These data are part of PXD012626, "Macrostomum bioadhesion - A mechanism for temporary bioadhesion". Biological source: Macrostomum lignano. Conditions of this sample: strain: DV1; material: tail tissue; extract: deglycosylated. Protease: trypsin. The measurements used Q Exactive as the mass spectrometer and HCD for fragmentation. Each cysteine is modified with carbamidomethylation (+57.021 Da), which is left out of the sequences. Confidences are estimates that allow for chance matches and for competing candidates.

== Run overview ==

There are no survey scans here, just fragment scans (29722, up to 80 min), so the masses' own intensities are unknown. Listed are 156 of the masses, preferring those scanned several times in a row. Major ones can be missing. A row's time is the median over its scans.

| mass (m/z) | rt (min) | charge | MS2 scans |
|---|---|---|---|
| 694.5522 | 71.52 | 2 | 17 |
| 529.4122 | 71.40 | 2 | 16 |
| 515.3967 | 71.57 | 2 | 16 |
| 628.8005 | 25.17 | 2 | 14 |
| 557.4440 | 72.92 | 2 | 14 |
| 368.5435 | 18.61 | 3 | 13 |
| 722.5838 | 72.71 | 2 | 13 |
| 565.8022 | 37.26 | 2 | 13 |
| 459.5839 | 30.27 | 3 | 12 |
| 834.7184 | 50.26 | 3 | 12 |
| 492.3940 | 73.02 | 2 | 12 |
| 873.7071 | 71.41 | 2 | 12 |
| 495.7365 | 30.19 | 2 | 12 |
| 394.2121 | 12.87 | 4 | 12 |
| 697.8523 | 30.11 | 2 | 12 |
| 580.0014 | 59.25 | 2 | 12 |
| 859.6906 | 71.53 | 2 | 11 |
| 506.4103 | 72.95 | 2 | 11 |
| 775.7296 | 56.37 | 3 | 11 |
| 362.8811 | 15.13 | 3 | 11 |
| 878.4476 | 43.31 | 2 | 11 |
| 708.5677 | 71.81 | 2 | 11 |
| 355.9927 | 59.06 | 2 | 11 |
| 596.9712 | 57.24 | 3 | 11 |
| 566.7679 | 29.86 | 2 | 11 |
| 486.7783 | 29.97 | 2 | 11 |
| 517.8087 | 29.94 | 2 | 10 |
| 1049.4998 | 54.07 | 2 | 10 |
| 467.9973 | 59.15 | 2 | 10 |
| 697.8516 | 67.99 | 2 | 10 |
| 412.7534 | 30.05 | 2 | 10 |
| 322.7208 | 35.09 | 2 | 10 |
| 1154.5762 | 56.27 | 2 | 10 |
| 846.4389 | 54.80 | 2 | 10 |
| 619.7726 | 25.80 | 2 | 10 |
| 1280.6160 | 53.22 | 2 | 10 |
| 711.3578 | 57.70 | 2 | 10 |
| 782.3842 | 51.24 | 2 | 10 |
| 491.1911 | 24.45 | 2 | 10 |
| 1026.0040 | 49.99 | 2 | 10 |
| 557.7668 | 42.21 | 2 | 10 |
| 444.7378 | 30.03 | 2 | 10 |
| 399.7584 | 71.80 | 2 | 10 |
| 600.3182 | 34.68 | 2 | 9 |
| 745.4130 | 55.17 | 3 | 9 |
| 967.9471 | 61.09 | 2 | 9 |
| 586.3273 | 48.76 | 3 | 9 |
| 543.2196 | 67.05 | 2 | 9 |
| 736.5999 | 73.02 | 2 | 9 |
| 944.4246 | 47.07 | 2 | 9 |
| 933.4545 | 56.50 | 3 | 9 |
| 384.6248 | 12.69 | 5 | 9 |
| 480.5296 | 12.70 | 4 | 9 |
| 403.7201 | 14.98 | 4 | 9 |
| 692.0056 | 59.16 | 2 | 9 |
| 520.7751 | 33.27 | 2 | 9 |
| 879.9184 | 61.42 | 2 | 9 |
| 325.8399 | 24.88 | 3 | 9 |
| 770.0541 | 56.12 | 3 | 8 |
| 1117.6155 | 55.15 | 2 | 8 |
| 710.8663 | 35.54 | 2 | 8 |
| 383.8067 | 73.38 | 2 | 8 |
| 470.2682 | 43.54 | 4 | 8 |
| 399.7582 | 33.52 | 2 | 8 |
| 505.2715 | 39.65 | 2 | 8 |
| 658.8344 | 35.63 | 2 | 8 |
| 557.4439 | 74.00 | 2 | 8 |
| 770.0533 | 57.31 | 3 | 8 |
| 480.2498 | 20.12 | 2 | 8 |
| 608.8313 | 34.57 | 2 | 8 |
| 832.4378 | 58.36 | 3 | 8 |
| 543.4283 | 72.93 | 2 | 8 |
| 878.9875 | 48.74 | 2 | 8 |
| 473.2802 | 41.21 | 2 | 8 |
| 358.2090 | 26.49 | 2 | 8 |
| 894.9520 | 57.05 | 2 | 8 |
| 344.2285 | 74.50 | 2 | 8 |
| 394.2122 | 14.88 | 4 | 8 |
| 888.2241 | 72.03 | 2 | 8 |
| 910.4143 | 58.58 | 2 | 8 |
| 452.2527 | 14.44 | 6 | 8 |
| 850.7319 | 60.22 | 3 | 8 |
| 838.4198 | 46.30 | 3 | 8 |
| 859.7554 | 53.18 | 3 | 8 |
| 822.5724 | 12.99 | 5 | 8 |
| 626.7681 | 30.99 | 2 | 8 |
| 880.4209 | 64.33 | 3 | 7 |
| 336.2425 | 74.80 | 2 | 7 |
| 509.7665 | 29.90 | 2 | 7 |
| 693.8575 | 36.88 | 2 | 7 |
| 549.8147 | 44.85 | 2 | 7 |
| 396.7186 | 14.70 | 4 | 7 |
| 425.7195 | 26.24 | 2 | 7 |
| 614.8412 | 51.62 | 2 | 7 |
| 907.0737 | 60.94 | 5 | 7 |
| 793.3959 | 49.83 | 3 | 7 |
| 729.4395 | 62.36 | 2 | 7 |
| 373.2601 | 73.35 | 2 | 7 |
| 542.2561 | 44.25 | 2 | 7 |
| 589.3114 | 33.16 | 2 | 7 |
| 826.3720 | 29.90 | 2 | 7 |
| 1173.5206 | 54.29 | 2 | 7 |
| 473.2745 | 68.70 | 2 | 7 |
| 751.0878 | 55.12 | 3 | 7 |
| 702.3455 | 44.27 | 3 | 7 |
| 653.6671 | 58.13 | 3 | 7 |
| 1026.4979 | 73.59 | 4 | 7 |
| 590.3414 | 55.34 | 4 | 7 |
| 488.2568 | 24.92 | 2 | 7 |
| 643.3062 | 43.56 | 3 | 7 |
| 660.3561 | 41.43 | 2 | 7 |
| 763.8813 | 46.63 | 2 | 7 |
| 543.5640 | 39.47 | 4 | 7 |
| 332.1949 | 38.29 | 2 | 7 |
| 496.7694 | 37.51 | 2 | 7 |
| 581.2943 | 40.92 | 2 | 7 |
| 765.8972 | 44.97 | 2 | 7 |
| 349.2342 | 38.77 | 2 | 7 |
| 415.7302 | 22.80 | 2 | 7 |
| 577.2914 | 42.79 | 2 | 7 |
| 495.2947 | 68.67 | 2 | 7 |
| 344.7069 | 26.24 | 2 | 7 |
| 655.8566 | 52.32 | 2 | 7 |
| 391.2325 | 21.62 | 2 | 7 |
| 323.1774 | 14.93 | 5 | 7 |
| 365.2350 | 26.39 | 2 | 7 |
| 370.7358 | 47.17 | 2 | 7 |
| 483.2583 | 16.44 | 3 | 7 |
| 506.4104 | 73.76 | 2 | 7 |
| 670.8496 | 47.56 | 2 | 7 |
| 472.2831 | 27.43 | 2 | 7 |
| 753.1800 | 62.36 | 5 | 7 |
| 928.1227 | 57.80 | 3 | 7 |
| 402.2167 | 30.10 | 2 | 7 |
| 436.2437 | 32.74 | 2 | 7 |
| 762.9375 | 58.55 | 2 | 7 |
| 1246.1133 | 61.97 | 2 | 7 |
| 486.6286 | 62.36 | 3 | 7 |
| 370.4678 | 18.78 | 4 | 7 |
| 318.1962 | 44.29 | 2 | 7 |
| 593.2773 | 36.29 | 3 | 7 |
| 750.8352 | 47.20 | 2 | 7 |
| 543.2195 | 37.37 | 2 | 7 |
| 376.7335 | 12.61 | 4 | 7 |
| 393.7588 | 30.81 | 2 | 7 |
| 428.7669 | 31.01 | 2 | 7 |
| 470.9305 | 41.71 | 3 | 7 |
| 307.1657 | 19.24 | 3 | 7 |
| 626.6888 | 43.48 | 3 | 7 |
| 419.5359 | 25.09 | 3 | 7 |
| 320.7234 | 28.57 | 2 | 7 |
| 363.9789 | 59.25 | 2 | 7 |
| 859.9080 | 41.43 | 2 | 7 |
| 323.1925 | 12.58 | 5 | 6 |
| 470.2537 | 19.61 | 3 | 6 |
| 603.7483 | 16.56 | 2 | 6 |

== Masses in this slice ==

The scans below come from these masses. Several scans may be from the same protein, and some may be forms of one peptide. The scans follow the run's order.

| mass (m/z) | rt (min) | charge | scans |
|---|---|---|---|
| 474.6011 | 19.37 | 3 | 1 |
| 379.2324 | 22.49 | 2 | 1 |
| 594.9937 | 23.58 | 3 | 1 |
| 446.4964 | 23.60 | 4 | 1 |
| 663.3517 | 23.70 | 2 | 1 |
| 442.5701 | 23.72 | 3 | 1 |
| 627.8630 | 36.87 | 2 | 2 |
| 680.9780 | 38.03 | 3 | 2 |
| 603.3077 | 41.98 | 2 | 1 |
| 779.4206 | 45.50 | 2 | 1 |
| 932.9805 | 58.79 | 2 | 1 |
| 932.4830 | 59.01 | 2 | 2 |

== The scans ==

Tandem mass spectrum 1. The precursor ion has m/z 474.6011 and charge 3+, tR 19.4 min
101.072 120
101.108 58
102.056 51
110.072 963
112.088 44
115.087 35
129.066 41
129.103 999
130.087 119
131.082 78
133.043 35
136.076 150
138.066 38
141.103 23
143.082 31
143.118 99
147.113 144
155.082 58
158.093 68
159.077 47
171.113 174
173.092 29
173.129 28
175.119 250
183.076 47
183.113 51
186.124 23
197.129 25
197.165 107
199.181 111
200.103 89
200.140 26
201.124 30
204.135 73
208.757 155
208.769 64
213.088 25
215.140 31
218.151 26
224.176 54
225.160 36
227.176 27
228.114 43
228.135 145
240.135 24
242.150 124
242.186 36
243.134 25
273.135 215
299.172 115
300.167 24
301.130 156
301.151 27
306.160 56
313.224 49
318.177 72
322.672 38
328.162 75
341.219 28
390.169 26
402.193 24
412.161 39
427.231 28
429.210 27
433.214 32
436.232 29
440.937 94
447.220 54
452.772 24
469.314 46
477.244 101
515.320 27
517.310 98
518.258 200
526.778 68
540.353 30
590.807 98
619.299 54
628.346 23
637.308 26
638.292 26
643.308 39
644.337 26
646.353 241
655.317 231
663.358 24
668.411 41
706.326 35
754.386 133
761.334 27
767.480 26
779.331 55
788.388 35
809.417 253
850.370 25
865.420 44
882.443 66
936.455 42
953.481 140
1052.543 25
ID: KLGAVAQVHAENGK
Estimated probability: 99%
Fragment matches: 101.072 -> Q immonium; 101.108 -> a1; 102.056 -> E immonium; 110.072 -> H immonium; 129.103 -> y1-H2O; 130.087 -> y1-NH3; 141.103 -> b3-H2O²⁺; 147.113 -> y1; 186.124 -> y2-H2O; 204.135 -> y2; 224.176 -> b2-H2O; 225.160 -> b2-NH3; 228.135 -> internal-GAV; 242.150 -> internal-LGA; 242.186 -> b2; 299.172 -> internal-VAQ; 300.167 -> y3-H2O; 301.151 -> y3-NH3; 318.177 -> y3; 328.162 -> y6²⁺; 341.219 -> internal-LGAV; 429.210 -> y4-H2O; 433.214 -> y8-NH3²⁺; 436.232 -> internal-AQVH; 447.220 -> y4; 452.772 -> b9²⁺; 469.314 -> b5; 477.244 -> y9²⁺; 518.258 -> y5; 526.778 -> y10²⁺; 540.353 -> b6; 590.807 -> y12²⁺; 637.308 -> y6-H2O; 638.292 -> y6-NH3; 655.317 -> y6; 668.411 -> b7; 754.386 -> y7; 767.480 -> b8; 865.420 -> y8-NH3; 882.443 -> y8; 936.455 -> y9-NH3; 953.481 -> y9; 1052.543 -> y10

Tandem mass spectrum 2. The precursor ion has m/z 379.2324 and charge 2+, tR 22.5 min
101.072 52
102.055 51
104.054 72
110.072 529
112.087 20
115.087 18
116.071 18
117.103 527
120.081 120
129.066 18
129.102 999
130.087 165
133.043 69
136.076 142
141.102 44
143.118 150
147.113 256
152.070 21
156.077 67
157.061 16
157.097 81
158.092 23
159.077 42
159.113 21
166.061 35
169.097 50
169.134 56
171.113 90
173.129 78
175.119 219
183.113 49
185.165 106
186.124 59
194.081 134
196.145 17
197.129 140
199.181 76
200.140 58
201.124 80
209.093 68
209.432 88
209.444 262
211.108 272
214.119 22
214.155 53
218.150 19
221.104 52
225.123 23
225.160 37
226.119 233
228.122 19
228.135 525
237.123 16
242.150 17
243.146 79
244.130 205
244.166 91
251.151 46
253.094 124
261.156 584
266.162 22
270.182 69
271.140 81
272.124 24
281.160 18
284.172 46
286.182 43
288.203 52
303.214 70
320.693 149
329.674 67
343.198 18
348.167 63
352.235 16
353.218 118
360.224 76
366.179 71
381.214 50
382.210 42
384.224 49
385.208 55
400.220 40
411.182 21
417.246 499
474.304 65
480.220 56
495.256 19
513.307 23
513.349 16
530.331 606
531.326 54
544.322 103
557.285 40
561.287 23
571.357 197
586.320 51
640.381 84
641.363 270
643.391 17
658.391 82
ID: VQIGVNK
Estimated probability: 99%
Fragment matches: 101.072 -> Q immonium; 129.102 -> y1-H2O; 130.087 -> y1-NH3; 147.113 -> y1; 200.140 -> a2; 211.108 -> b2-NH3; 228.135 -> b2; 243.146 -> y2-H2O; 244.130 -> y2-NH3; 261.156 -> y2; 270.182 -> internal-IGV; 271.140 -> internal-GVN; 343.198 -> y3-NH3; 360.224 -> y3; 381.214 -> b4-NH3; 384.224 -> internal-IGVN; 400.220 -> y4-NH3; 417.246 -> y4; 513.307 -> y5-NH3; 530.331 -> y5; 641.363 -> y6-NH3; 658.391 -> y6

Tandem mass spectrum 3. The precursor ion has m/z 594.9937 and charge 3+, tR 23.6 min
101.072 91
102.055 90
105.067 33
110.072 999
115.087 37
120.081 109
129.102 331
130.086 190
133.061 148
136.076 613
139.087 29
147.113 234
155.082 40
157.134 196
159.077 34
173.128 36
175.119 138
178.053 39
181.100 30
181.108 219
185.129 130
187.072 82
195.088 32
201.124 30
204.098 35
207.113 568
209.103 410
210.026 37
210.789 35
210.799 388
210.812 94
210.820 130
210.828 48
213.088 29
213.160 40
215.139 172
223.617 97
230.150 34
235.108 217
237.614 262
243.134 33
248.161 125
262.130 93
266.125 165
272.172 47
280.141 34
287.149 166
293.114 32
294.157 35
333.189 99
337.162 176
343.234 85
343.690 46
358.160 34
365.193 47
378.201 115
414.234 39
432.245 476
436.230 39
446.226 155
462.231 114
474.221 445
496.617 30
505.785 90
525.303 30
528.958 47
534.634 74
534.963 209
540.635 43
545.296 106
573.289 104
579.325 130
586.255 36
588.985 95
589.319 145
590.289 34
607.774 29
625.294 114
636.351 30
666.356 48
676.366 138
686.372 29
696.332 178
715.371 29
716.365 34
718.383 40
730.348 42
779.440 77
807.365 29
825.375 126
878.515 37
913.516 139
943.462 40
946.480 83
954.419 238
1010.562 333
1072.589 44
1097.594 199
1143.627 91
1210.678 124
ID: HAAGHVLSPPLRDPSTK
Estimated probability: 99%
Fragment matches: 110.072 -> H immonium; 129.102 -> y1-H2O; 130.086 -> y1-NH3; 147.113 -> y1; 173.128 -> internal-LS-CO; 181.108 -> a2; 195.088 -> internal-GH; 201.124 -> internal-LS; 209.103 -> b2; 213.088 -> internal-DP; 213.160 -> internal-VL; 230.150 -> y2-H2O; 237.614 -> b5²⁺; 248.161 -> y2; 262.130 -> b3-H2O; 266.125 -> internal-AGH; 280.141 -> b3; 287.149 -> b6²⁺; 294.157 -> internal-GHV; 337.162 -> b4; 343.690 -> b7²⁺; 365.193 -> internal-AGHV; 378.201 -> b8-H2O²⁺; 414.234 -> y4-H2O; 432.245 -> y4; 446.226 -> a5; 474.221 -> b5; 505.785 -> y9²⁺; 545.296 -> a6; 573.289 -> b6; 579.325 -> internal-PPLRD; 588.985 -> p-H2O³⁺; 589.319 -> p-NH3³⁺; 666.356 -> internal-PLRDPS; 676.366 -> b13²⁺; 686.372 -> b7; 913.516 -> y8; 1010.562 -> y9; 1097.594 -> y10; 1210.678 -> y11

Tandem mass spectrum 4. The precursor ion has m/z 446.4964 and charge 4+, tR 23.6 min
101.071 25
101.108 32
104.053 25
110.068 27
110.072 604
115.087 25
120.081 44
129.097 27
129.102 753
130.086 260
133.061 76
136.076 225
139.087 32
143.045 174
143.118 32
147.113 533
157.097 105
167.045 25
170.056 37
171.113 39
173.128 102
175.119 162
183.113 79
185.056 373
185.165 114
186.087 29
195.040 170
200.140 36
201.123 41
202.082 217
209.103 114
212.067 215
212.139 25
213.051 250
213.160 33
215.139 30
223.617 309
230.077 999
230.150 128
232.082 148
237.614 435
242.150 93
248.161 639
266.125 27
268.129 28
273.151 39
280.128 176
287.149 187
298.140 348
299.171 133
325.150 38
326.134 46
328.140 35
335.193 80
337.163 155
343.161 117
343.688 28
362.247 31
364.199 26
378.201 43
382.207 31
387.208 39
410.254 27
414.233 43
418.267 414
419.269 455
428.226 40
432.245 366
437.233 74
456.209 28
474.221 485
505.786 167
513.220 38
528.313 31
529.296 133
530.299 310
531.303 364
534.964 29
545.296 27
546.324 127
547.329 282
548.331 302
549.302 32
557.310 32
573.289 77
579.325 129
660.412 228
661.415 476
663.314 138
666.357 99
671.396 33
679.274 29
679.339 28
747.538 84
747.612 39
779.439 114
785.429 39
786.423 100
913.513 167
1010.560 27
The same neutral mass as scan 3, in a different charge state and at about the same time. Recurring here: scan 3's b6²⁺, b7²⁺, y1, y2, y4, y8, y9 and y9²⁺.
ID: HAAGHVLSPPLRDPSTK
Estimated probability: 99%
Fragment matches: 101.108 -> K immonium; 110.072 -> H immonium; 129.102 -> y1-H2O; 130.086 -> y1-NH3; 147.113 -> y1; 209.103 -> b2; 230.150 -> y2-H2O; 237.614 -> b5²⁺; 248.161 -> y2; 266.125 -> internal-AGH; 287.149 -> b6²⁺; 335.193 -> y3; 337.163 -> b4; 343.688 -> b7²⁺; 378.201 -> b8-H2O²⁺; 387.208 -> b8²⁺; 414.233 -> y4-H2O; 432.245 -> y4; 456.209 -> b5-H2O; 474.221 -> b5; 505.786 -> y9²⁺; 545.296 -> a6; 549.302 -> y10²⁺; 573.289 -> b6; 579.325 -> internal-PPLRD; 666.357 -> internal-PLRDPS; 913.513 -> y8; 1010.560 -> y9

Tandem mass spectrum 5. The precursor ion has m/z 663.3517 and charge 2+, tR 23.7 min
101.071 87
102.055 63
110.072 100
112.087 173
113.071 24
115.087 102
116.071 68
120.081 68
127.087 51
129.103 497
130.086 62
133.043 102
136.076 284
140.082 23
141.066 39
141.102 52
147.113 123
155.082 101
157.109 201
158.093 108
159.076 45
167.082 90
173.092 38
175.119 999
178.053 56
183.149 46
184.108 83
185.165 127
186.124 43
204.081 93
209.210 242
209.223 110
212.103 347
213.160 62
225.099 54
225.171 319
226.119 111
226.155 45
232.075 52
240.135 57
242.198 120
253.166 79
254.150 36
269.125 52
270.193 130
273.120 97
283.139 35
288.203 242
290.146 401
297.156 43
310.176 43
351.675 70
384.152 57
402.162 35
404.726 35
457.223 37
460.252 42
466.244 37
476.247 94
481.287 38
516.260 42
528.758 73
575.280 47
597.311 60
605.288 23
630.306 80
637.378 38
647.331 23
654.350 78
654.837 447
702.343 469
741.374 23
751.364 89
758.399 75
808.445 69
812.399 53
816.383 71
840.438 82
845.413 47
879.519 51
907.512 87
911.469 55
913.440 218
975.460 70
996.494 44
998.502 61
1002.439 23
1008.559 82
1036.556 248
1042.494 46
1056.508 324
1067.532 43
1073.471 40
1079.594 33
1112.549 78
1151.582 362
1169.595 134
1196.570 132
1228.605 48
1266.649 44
ID: RIPNGVNGVEDR
Estimated probability: 99%
Fragment matches: 102.055 -> E immonium; 112.087 -> R-NH3 immonium; 157.109 -> y1-H2O; 158.093 -> y1-NH3; 175.119 -> y1; 242.198 -> a2; 253.166 -> b2-NH3; 269.125 -> internal-PNG; 270.193 -> b2; 273.120 -> y2-NH3; 290.146 -> y2; 402.162 -> y3-NH3; 404.726 -> b8²⁺; 481.287 -> b4; 528.758 -> y10²⁺; 575.280 -> y5; 637.378 -> b6; 654.350 -> p-H2O²⁺; 654.837 -> p-NH3²⁺; 808.445 -> b8; 845.413 -> y8; 879.519 -> a9; 907.512 -> b9; 1008.559 -> a10; 1036.556 -> b10; 1056.508 -> y10; 1151.582 -> b11; 1169.595 -> y11

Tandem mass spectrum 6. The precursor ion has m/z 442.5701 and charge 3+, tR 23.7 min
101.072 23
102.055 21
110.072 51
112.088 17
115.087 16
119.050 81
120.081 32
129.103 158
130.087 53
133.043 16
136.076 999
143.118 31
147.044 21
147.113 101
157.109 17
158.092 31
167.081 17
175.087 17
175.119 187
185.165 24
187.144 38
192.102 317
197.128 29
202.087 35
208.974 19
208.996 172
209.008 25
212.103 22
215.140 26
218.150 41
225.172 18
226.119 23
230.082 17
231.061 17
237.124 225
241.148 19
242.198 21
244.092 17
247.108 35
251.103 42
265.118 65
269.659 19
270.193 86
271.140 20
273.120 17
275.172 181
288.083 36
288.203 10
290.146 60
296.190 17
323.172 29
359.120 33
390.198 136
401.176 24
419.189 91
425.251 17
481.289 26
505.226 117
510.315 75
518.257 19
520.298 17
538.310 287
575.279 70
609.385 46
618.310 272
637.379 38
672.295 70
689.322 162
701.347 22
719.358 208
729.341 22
The same neutral mass as scan 5, at another charge and at about the same time. The peaks in common include that scan's b2, b4, b6, y1, y2 and y5.
ID: RIPNGVNGVEDR
Estimated probability: 99%
Fragment matches: 102.055 -> E immonium; 112.088 -> R-NH3 immonium; 157.109 -> y1-H2O; 158.092 -> y1-NH3; 175.119 -> y1; 241.148 -> b4²⁺; 242.198 -> a2; 269.659 -> b5²⁺; 270.193 -> b2; 271.140 -> internal-NGV; 273.120 -> y2-NH3; 290.146 -> y2; 401.176 -> y3-H2O; 419.189 -> y3; 481.289 -> b4; 510.315 -> a5; 518.257 -> y4; 520.298 -> b5-H2O; 538.310 -> b5; 575.279 -> y5; 609.385 -> a6; 637.379 -> b6; 672.295 -> y6-NH3; 689.322 -> y6
Probable co-eluting peptide: YTLDDGAK, 2+, precursor 441.71. Ions: 147.113 -> y1; 218.150 -> y2; 265.118 -> b2; 275.172 -> y3; 390.198 -> y4; 505.226 -> y5; 618.310 -> y6; 719.358 -> y7

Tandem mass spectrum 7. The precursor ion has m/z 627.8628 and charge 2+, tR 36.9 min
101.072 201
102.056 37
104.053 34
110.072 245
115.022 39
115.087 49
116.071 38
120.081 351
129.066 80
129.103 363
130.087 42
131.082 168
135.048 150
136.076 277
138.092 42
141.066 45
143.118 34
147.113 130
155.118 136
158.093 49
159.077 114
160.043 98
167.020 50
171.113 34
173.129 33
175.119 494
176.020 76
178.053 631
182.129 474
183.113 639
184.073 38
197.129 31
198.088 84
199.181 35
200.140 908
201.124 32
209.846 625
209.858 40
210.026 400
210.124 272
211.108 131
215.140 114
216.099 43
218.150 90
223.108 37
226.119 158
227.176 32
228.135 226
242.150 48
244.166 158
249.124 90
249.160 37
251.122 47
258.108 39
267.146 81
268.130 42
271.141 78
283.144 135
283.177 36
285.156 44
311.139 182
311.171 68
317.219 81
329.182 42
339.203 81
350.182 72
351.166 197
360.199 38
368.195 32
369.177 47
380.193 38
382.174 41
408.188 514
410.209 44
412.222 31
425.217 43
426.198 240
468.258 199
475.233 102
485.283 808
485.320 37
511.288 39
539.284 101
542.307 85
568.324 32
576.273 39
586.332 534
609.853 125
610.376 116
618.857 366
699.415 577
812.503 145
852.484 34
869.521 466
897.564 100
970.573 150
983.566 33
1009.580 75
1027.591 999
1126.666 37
ID: QVGTGLLTPGGVR
Estimated probability: 99%
Fragment matches: 101.072 -> a1; 131.082 -> internal-GT-CO; 141.066 -> internal-GT-H2O; 143.118 -> internal-GL-CO; 158.093 -> y1-NH3; 159.077 -> internal-GT; 171.113 -> internal-GL; 175.119 -> y1; 197.129 -> internal-LT-H2O; 198.088 -> internal-GTG-H2O; 199.181 -> internal-LL-CO; 200.140 -> a2; 210.124 -> b2-H2O; 211.108 -> b2-NH3; 215.140 -> internal-LT; 216.099 -> internal-GTG; 227.176 -> internal-LL; 228.135 -> b2; 267.146 -> b3-H2O; 268.130 -> b3-NH3; 285.156 -> b3; 311.171 -> internal-PGGV; 329.182 -> internal-GTGL; 368.195 -> b4-H2O; 369.177 -> b4-NH3; 425.217 -> b5-H2O; 426.198 -> b5-NH3; 468.258 -> y5-NH3; 485.283 -> y5; 539.284 -> b6-NH3; 568.324 -> y6-H2O; 586.332 -> y6; 618.857 -> p-H2O²⁺; 699.415 -> y7; 812.503 -> y8; 869.521 -> y9; 970.573 -> y10; 1009.580 -> y11-H2O; 1027.591 -> y11; 1126.666 -> y12

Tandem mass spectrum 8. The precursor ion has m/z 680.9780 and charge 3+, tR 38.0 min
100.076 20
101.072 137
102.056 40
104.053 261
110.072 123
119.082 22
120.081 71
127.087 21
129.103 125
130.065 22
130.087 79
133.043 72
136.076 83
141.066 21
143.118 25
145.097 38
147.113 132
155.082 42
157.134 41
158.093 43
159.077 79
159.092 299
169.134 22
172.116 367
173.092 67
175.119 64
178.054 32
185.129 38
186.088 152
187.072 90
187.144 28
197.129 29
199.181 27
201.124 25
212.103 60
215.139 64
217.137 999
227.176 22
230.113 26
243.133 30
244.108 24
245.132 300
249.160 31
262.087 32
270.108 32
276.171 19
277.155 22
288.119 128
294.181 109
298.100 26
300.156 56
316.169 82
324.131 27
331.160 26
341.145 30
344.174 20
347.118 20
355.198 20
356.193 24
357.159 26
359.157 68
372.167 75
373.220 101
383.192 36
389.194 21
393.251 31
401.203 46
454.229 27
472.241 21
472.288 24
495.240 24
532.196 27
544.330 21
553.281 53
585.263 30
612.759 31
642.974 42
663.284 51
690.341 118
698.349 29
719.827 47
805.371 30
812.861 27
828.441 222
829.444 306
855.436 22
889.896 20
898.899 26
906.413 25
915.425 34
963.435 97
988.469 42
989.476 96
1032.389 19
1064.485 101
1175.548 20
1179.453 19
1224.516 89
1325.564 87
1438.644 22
ID: MLATGELTCTGTDHCVFK
Estimated probability: 99%
Fragment matches: 102.056 -> E immonium; 104.053 -> M immonium; 110.072 -> H immonium; 120.081 -> F immonium; 129.103 -> y1-H2O; 130.087 -> y1-NH3; 133.043 -> C(cam) immonium; 141.066 -> internal-TG-H2O; 145.097 -> internal-AT-CO; 147.113 -> y1; 155.082 -> internal-AT-H2O; 157.134 -> internal-LA-CO; 159.077 -> internal-TG; 173.092 -> internal-AT; 185.129 -> internal-LA; 187.072 -> internal-GE; 187.144 -> internal-LT-CO; 197.129 -> y3²⁺; 212.103 -> internal-ATG-H2O; 215.139 -> internal-LT; 217.137 -> a2; 230.113 -> internal-ATG; 243.133 -> internal-EL; 245.132 -> b2; 262.087 -> internal-TC; 270.108 -> internal-TGE-H2O; 276.171 -> y2-H2O; 277.155 -> y2-NH3; 288.119 -> internal-TGE; 294.181 -> y2; 300.156 -> internal-GEL; 316.169 -> b3; 359.157 -> internal-ATGE; 393.251 -> y3; 401.203 -> internal-TGEL; 553.281 -> y4; 612.759 -> y10²⁺; 663.284 -> y11²⁺; 690.341 -> y5; 698.349 -> b7-H2O; 719.827 -> y12²⁺; 805.371 -> y6; 812.861 -> y14²⁺; 889.896 -> y16-H2O²⁺; 898.899 -> y16²⁺; 906.413 -> y7; 963.435 -> y8; 1064.485 -> y9; 1224.516 -> y10; 1325.564 -> y11; 1438.644 -> y12

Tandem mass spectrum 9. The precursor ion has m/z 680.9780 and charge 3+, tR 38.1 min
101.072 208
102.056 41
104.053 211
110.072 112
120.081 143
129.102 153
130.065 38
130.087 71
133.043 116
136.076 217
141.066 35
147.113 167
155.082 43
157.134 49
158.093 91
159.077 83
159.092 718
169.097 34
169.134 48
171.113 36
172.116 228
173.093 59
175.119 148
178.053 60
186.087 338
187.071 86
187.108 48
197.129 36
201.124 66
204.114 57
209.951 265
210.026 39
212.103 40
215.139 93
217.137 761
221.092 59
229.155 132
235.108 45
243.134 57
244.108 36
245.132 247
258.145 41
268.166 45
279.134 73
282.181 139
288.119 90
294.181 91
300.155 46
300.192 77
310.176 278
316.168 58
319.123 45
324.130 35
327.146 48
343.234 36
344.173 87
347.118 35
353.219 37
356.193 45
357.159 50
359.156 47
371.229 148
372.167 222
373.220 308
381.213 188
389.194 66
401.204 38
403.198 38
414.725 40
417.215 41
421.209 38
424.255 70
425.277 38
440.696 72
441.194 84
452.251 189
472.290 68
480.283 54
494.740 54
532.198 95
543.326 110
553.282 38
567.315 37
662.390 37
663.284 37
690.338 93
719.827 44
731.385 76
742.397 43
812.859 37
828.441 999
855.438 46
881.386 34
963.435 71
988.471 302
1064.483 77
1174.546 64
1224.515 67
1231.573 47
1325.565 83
Same precursor as scan 8 and at about the same time. Shared peaks include scan 8's y5, y8, y9, y10, y11, y11²⁺, y12²⁺ and y14²⁺.
ID: MLATGELTCTGTDHCVFK
Estimated probability: 99%
Fragment matches: 102.056 -> E immonium; 104.053 -> M immonium; 110.072 -> H immonium; 120.081 -> F immonium; 129.102 -> y1-H2O; 130.087 -> y1-NH3; 133.043 -> C(cam) immonium; 147.113 -> y1; 197.129 -> y3²⁺; 217.137 -> a2; 245.132 -> b2; 288.119 -> internal-TGE; 294.181 -> y2; 300.155 -> internal-GEL; 316.168 -> b3; 359.156 -> internal-ATGE; 401.204 -> internal-TGEL; 417.215 -> b4; 553.282 -> y4; 663.284 -> y11²⁺; 690.338 -> y5; 719.827 -> y12²⁺; 812.859 -> y14²⁺; 963.435 -> y8; 1064.483 -> y9; 1224.515 -> y10; 1325.565 -> y11

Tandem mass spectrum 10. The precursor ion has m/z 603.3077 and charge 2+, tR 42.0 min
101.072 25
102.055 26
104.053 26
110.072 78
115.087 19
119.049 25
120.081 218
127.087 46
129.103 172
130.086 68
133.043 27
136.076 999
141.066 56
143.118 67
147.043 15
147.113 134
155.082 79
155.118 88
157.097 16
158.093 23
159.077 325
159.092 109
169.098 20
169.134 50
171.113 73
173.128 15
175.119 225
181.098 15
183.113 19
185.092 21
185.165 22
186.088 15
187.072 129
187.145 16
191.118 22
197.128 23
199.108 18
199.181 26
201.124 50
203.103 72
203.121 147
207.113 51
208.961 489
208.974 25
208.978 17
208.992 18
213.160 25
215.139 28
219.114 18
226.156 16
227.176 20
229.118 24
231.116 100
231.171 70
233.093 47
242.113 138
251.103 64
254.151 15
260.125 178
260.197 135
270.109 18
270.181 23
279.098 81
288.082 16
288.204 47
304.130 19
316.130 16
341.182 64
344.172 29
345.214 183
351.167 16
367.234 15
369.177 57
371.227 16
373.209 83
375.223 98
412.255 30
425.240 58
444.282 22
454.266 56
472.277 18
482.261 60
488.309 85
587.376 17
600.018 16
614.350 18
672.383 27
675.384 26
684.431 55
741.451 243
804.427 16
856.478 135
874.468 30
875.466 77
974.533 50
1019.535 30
ID: DAYDGPVIDLK
Estimated probability: 99%
Fragment matches: 129.103 -> y1-H2O; 130.086 -> y1-NH3; 136.076 -> Y immonium; 147.113 -> y1; 159.077 -> a2; 187.072 -> b2; 254.151 -> internal-GPV; 260.197 -> y2; 270.109 -> internal-DGP; 367.234 -> internal-GPVI; 369.177 -> internal-DGPV; 371.227 -> y7²⁺; 375.223 -> y3; 425.240 -> internal-PVID; 488.309 -> y4; 587.376 -> y5; 684.431 -> y6; 741.451 -> y7; 856.478 -> y8; 1019.535 -> y9

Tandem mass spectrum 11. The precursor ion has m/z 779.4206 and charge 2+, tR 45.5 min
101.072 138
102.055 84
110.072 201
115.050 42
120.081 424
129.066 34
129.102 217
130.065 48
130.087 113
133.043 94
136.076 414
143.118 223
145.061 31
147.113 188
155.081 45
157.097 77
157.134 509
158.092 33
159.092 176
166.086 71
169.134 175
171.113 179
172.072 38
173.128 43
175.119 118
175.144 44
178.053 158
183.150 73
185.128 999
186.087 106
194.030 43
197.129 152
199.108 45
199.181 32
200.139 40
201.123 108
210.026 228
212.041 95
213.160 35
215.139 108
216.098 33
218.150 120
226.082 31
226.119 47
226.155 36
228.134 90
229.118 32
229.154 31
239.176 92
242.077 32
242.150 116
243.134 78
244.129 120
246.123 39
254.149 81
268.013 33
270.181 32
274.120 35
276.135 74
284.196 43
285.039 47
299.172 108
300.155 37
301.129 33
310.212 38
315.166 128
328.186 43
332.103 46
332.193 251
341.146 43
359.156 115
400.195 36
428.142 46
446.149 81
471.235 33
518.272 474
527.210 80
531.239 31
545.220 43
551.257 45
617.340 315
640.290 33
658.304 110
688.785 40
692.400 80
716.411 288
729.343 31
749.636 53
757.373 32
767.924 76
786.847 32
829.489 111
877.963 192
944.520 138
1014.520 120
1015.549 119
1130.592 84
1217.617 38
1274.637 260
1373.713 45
ID: IAVGSDADIVVWNAK
Estimated probability: 99%
Fragment matches: 129.102 -> y1-H2O; 130.087 -> y1-NH3; 143.118 -> internal-AV-CO; 145.061 -> internal-GS; 147.113 -> y1; 157.097 -> internal-VG; 157.134 -> a2; 158.092 -> internal-NA-CO; 159.092 -> W immonium; 171.113 -> internal-AV; 185.128 -> b2; 186.087 -> internal-NA; 200.139 -> y2-H2O; 201.123 -> y2-NH3; 213.160 -> internal-IV; 218.150 -> y2; 226.119 -> internal-VGS-H2O; 228.134 -> internal-AVG; 229.118 -> internal-DI; 244.129 -> internal-VGS; 284.196 -> b3; 300.155 -> internal-ADI; 301.129 -> internal-WN; 315.166 -> y3-NH3; 328.186 -> internal-DIV; 332.193 -> y3; 359.156 -> internal-VGSD; 400.195 -> internal-VWN; 471.235 -> internal-VWNA; 518.272 -> y4; 617.340 -> y5; 716.411 -> y6; 729.343 -> b8; 829.489 -> y7; 944.520 -> y8; 1015.549 -> y9; 1130.592 -> y10; 1217.617 -> y11; 1274.637 -> y12; 1373.713 -> y13

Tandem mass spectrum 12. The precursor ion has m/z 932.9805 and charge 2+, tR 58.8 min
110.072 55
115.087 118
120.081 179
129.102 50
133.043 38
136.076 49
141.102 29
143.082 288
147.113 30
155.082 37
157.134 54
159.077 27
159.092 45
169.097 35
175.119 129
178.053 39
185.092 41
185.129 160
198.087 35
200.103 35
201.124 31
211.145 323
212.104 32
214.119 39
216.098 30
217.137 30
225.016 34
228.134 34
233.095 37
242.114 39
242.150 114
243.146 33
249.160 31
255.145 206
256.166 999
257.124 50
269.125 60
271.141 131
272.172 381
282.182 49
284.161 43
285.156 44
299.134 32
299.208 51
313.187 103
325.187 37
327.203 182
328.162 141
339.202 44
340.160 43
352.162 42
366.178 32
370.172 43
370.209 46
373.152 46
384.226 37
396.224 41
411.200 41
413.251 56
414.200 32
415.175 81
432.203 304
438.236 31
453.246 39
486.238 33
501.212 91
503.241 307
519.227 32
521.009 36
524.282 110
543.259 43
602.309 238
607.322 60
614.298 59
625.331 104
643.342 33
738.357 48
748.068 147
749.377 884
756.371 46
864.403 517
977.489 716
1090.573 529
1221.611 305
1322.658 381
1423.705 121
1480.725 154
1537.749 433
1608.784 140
ID: AALAGGTTMIIDFVACPR with an M+1 precursor
Estimated probability: 99%
Fragment matches: 115.087 -> a2; 120.081 -> F immonium; 133.043 -> C(cam) immonium; 143.082 -> b2; 157.134 -> internal-AL-CO; 159.077 -> internal-GT; 175.119 -> y1; 185.129 -> internal-AL; 198.087 -> internal-GGT-H2O; 216.098 -> internal-GGT; 233.095 -> internal-TM; 242.150 -> internal-LAG; 255.145 -> y2-NH3; 256.166 -> b3; 272.172 -> y2; 299.208 -> a4; 313.187 -> internal-ALAG; 327.203 -> b4; 384.226 -> b5; 415.175 -> y3-NH3; 432.203 -> y3; 503.241 -> y4; 524.282 -> b7-H2O; 602.309 -> y5; 625.331 -> b8-H2O; 643.342 -> b8; 749.377 -> y6; 756.371 -> b9-H2O; 864.403 -> y7; 977.489 -> y8; 1090.573 -> y9; 1221.611 -> y10; 1322.658 -> y11; 1423.705 -> y12; 1480.725 -> y13; 1537.749 -> y14; 1608.784 -> y15

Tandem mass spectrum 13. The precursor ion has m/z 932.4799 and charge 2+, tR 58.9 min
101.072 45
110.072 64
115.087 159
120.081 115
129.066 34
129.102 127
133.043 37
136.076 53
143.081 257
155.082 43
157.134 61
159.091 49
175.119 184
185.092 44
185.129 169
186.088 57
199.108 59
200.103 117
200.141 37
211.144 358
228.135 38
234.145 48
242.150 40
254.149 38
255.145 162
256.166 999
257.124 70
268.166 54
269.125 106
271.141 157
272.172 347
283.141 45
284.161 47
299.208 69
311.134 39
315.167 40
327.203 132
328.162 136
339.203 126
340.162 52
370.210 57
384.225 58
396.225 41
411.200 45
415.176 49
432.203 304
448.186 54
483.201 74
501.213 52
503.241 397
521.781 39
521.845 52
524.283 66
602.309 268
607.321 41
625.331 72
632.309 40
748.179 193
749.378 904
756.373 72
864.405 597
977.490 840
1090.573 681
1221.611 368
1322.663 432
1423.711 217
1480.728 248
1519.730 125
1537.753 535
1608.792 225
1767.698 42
ID: AALAGGTTMIIDFVACPR
Estimated probability: 99%
Fragment matches: 101.072 -> internal-AG-CO; 115.087 -> a2; 120.081 -> F immonium; 129.066 -> internal-AG; 133.043 -> C(cam) immonium; 143.081 -> b2; 157.134 -> internal-AL-CO; 175.119 -> y1; 185.129 -> internal-AL; 186.088 -> internal-AGG; 242.150 -> internal-LAG; 255.145 -> y2-NH3; 256.166 -> b3; 272.172 -> y2; 299.208 -> a4; 327.203 -> b4; 384.225 -> b5; 415.176 -> y3-NH3; 432.203 -> y3; 503.241 -> y4; 524.283 -> b7-H2O; 602.309 -> y5; 625.331 -> b8-H2O; 749.378 -> y6; 756.373 -> b9-H2O; 864.405 -> y7; 977.490 -> y8; 1090.573 -> y9; 1221.611 -> y10; 1322.663 -> y11; 1423.711 -> y12; 1480.728 -> y13; 1519.730 -> y14-H2O; 1537.753 -> y14; 1608.792 -> y15

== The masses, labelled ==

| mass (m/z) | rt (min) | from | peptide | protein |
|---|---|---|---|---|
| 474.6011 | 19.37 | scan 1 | KLGAVAQVHAENGK | dihydropyrimidinase (A0A267DVC6) |
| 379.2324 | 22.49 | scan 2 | VQIGVNK | dihydropyrimidinase (A0A267DVC6) |
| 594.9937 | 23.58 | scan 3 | HAAGHVLSPPLRDPSTK | dihydropyrimidinase (A0A267DVC6) |
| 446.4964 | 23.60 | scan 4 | HAAGHVLSPPLRDPSTK | dihydropyrimidinase (A0A267DVC6) |
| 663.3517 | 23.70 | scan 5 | RIPNGVNGVEDR | dihydropyrimidinase (A0A267DVC6) |
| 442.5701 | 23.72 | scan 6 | RIPNGVNGVEDR | dihydropyrimidinase (A0A267DVC6) |
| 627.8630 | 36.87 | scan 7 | QVGTGLLTPGGVR | dihydropyrimidinase (A0A267DVC6) |
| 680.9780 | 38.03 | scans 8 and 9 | MLATGELTCTGTDHCVFK | dihydropyrimidinase (A0A267DVC6) |
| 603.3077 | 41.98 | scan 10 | DAYDGPVIDLK | dihydropyrimidinase (A0A267DVC6) |
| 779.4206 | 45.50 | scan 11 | IAVGSDADIVVWNAK | dihydropyrimidinase (A0A267DVC6) |
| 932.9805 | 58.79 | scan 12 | AALAGGTTMIIDFVACPR with an M+1 precursor | dihydropyrimidinase (A0A267DVC6) |
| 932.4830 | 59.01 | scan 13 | AALAGGTTMIIDFVACPR | dihydropyrimidinase (A0A267DVC6) |

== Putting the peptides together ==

- Scans 1, 2, 3, 4, 5, 6, 7, 8, 9, 10, 11, 12 and 13: 9 peptides of dihydropyrimidinase (BOX15_Mlig032114g5, A0A267DVC6). These scans cover residues 6-12, 51-63, 102-119, 197-210, 304-320, 326-343, 356-367, 407-421 and 505-515 of its 595 residues.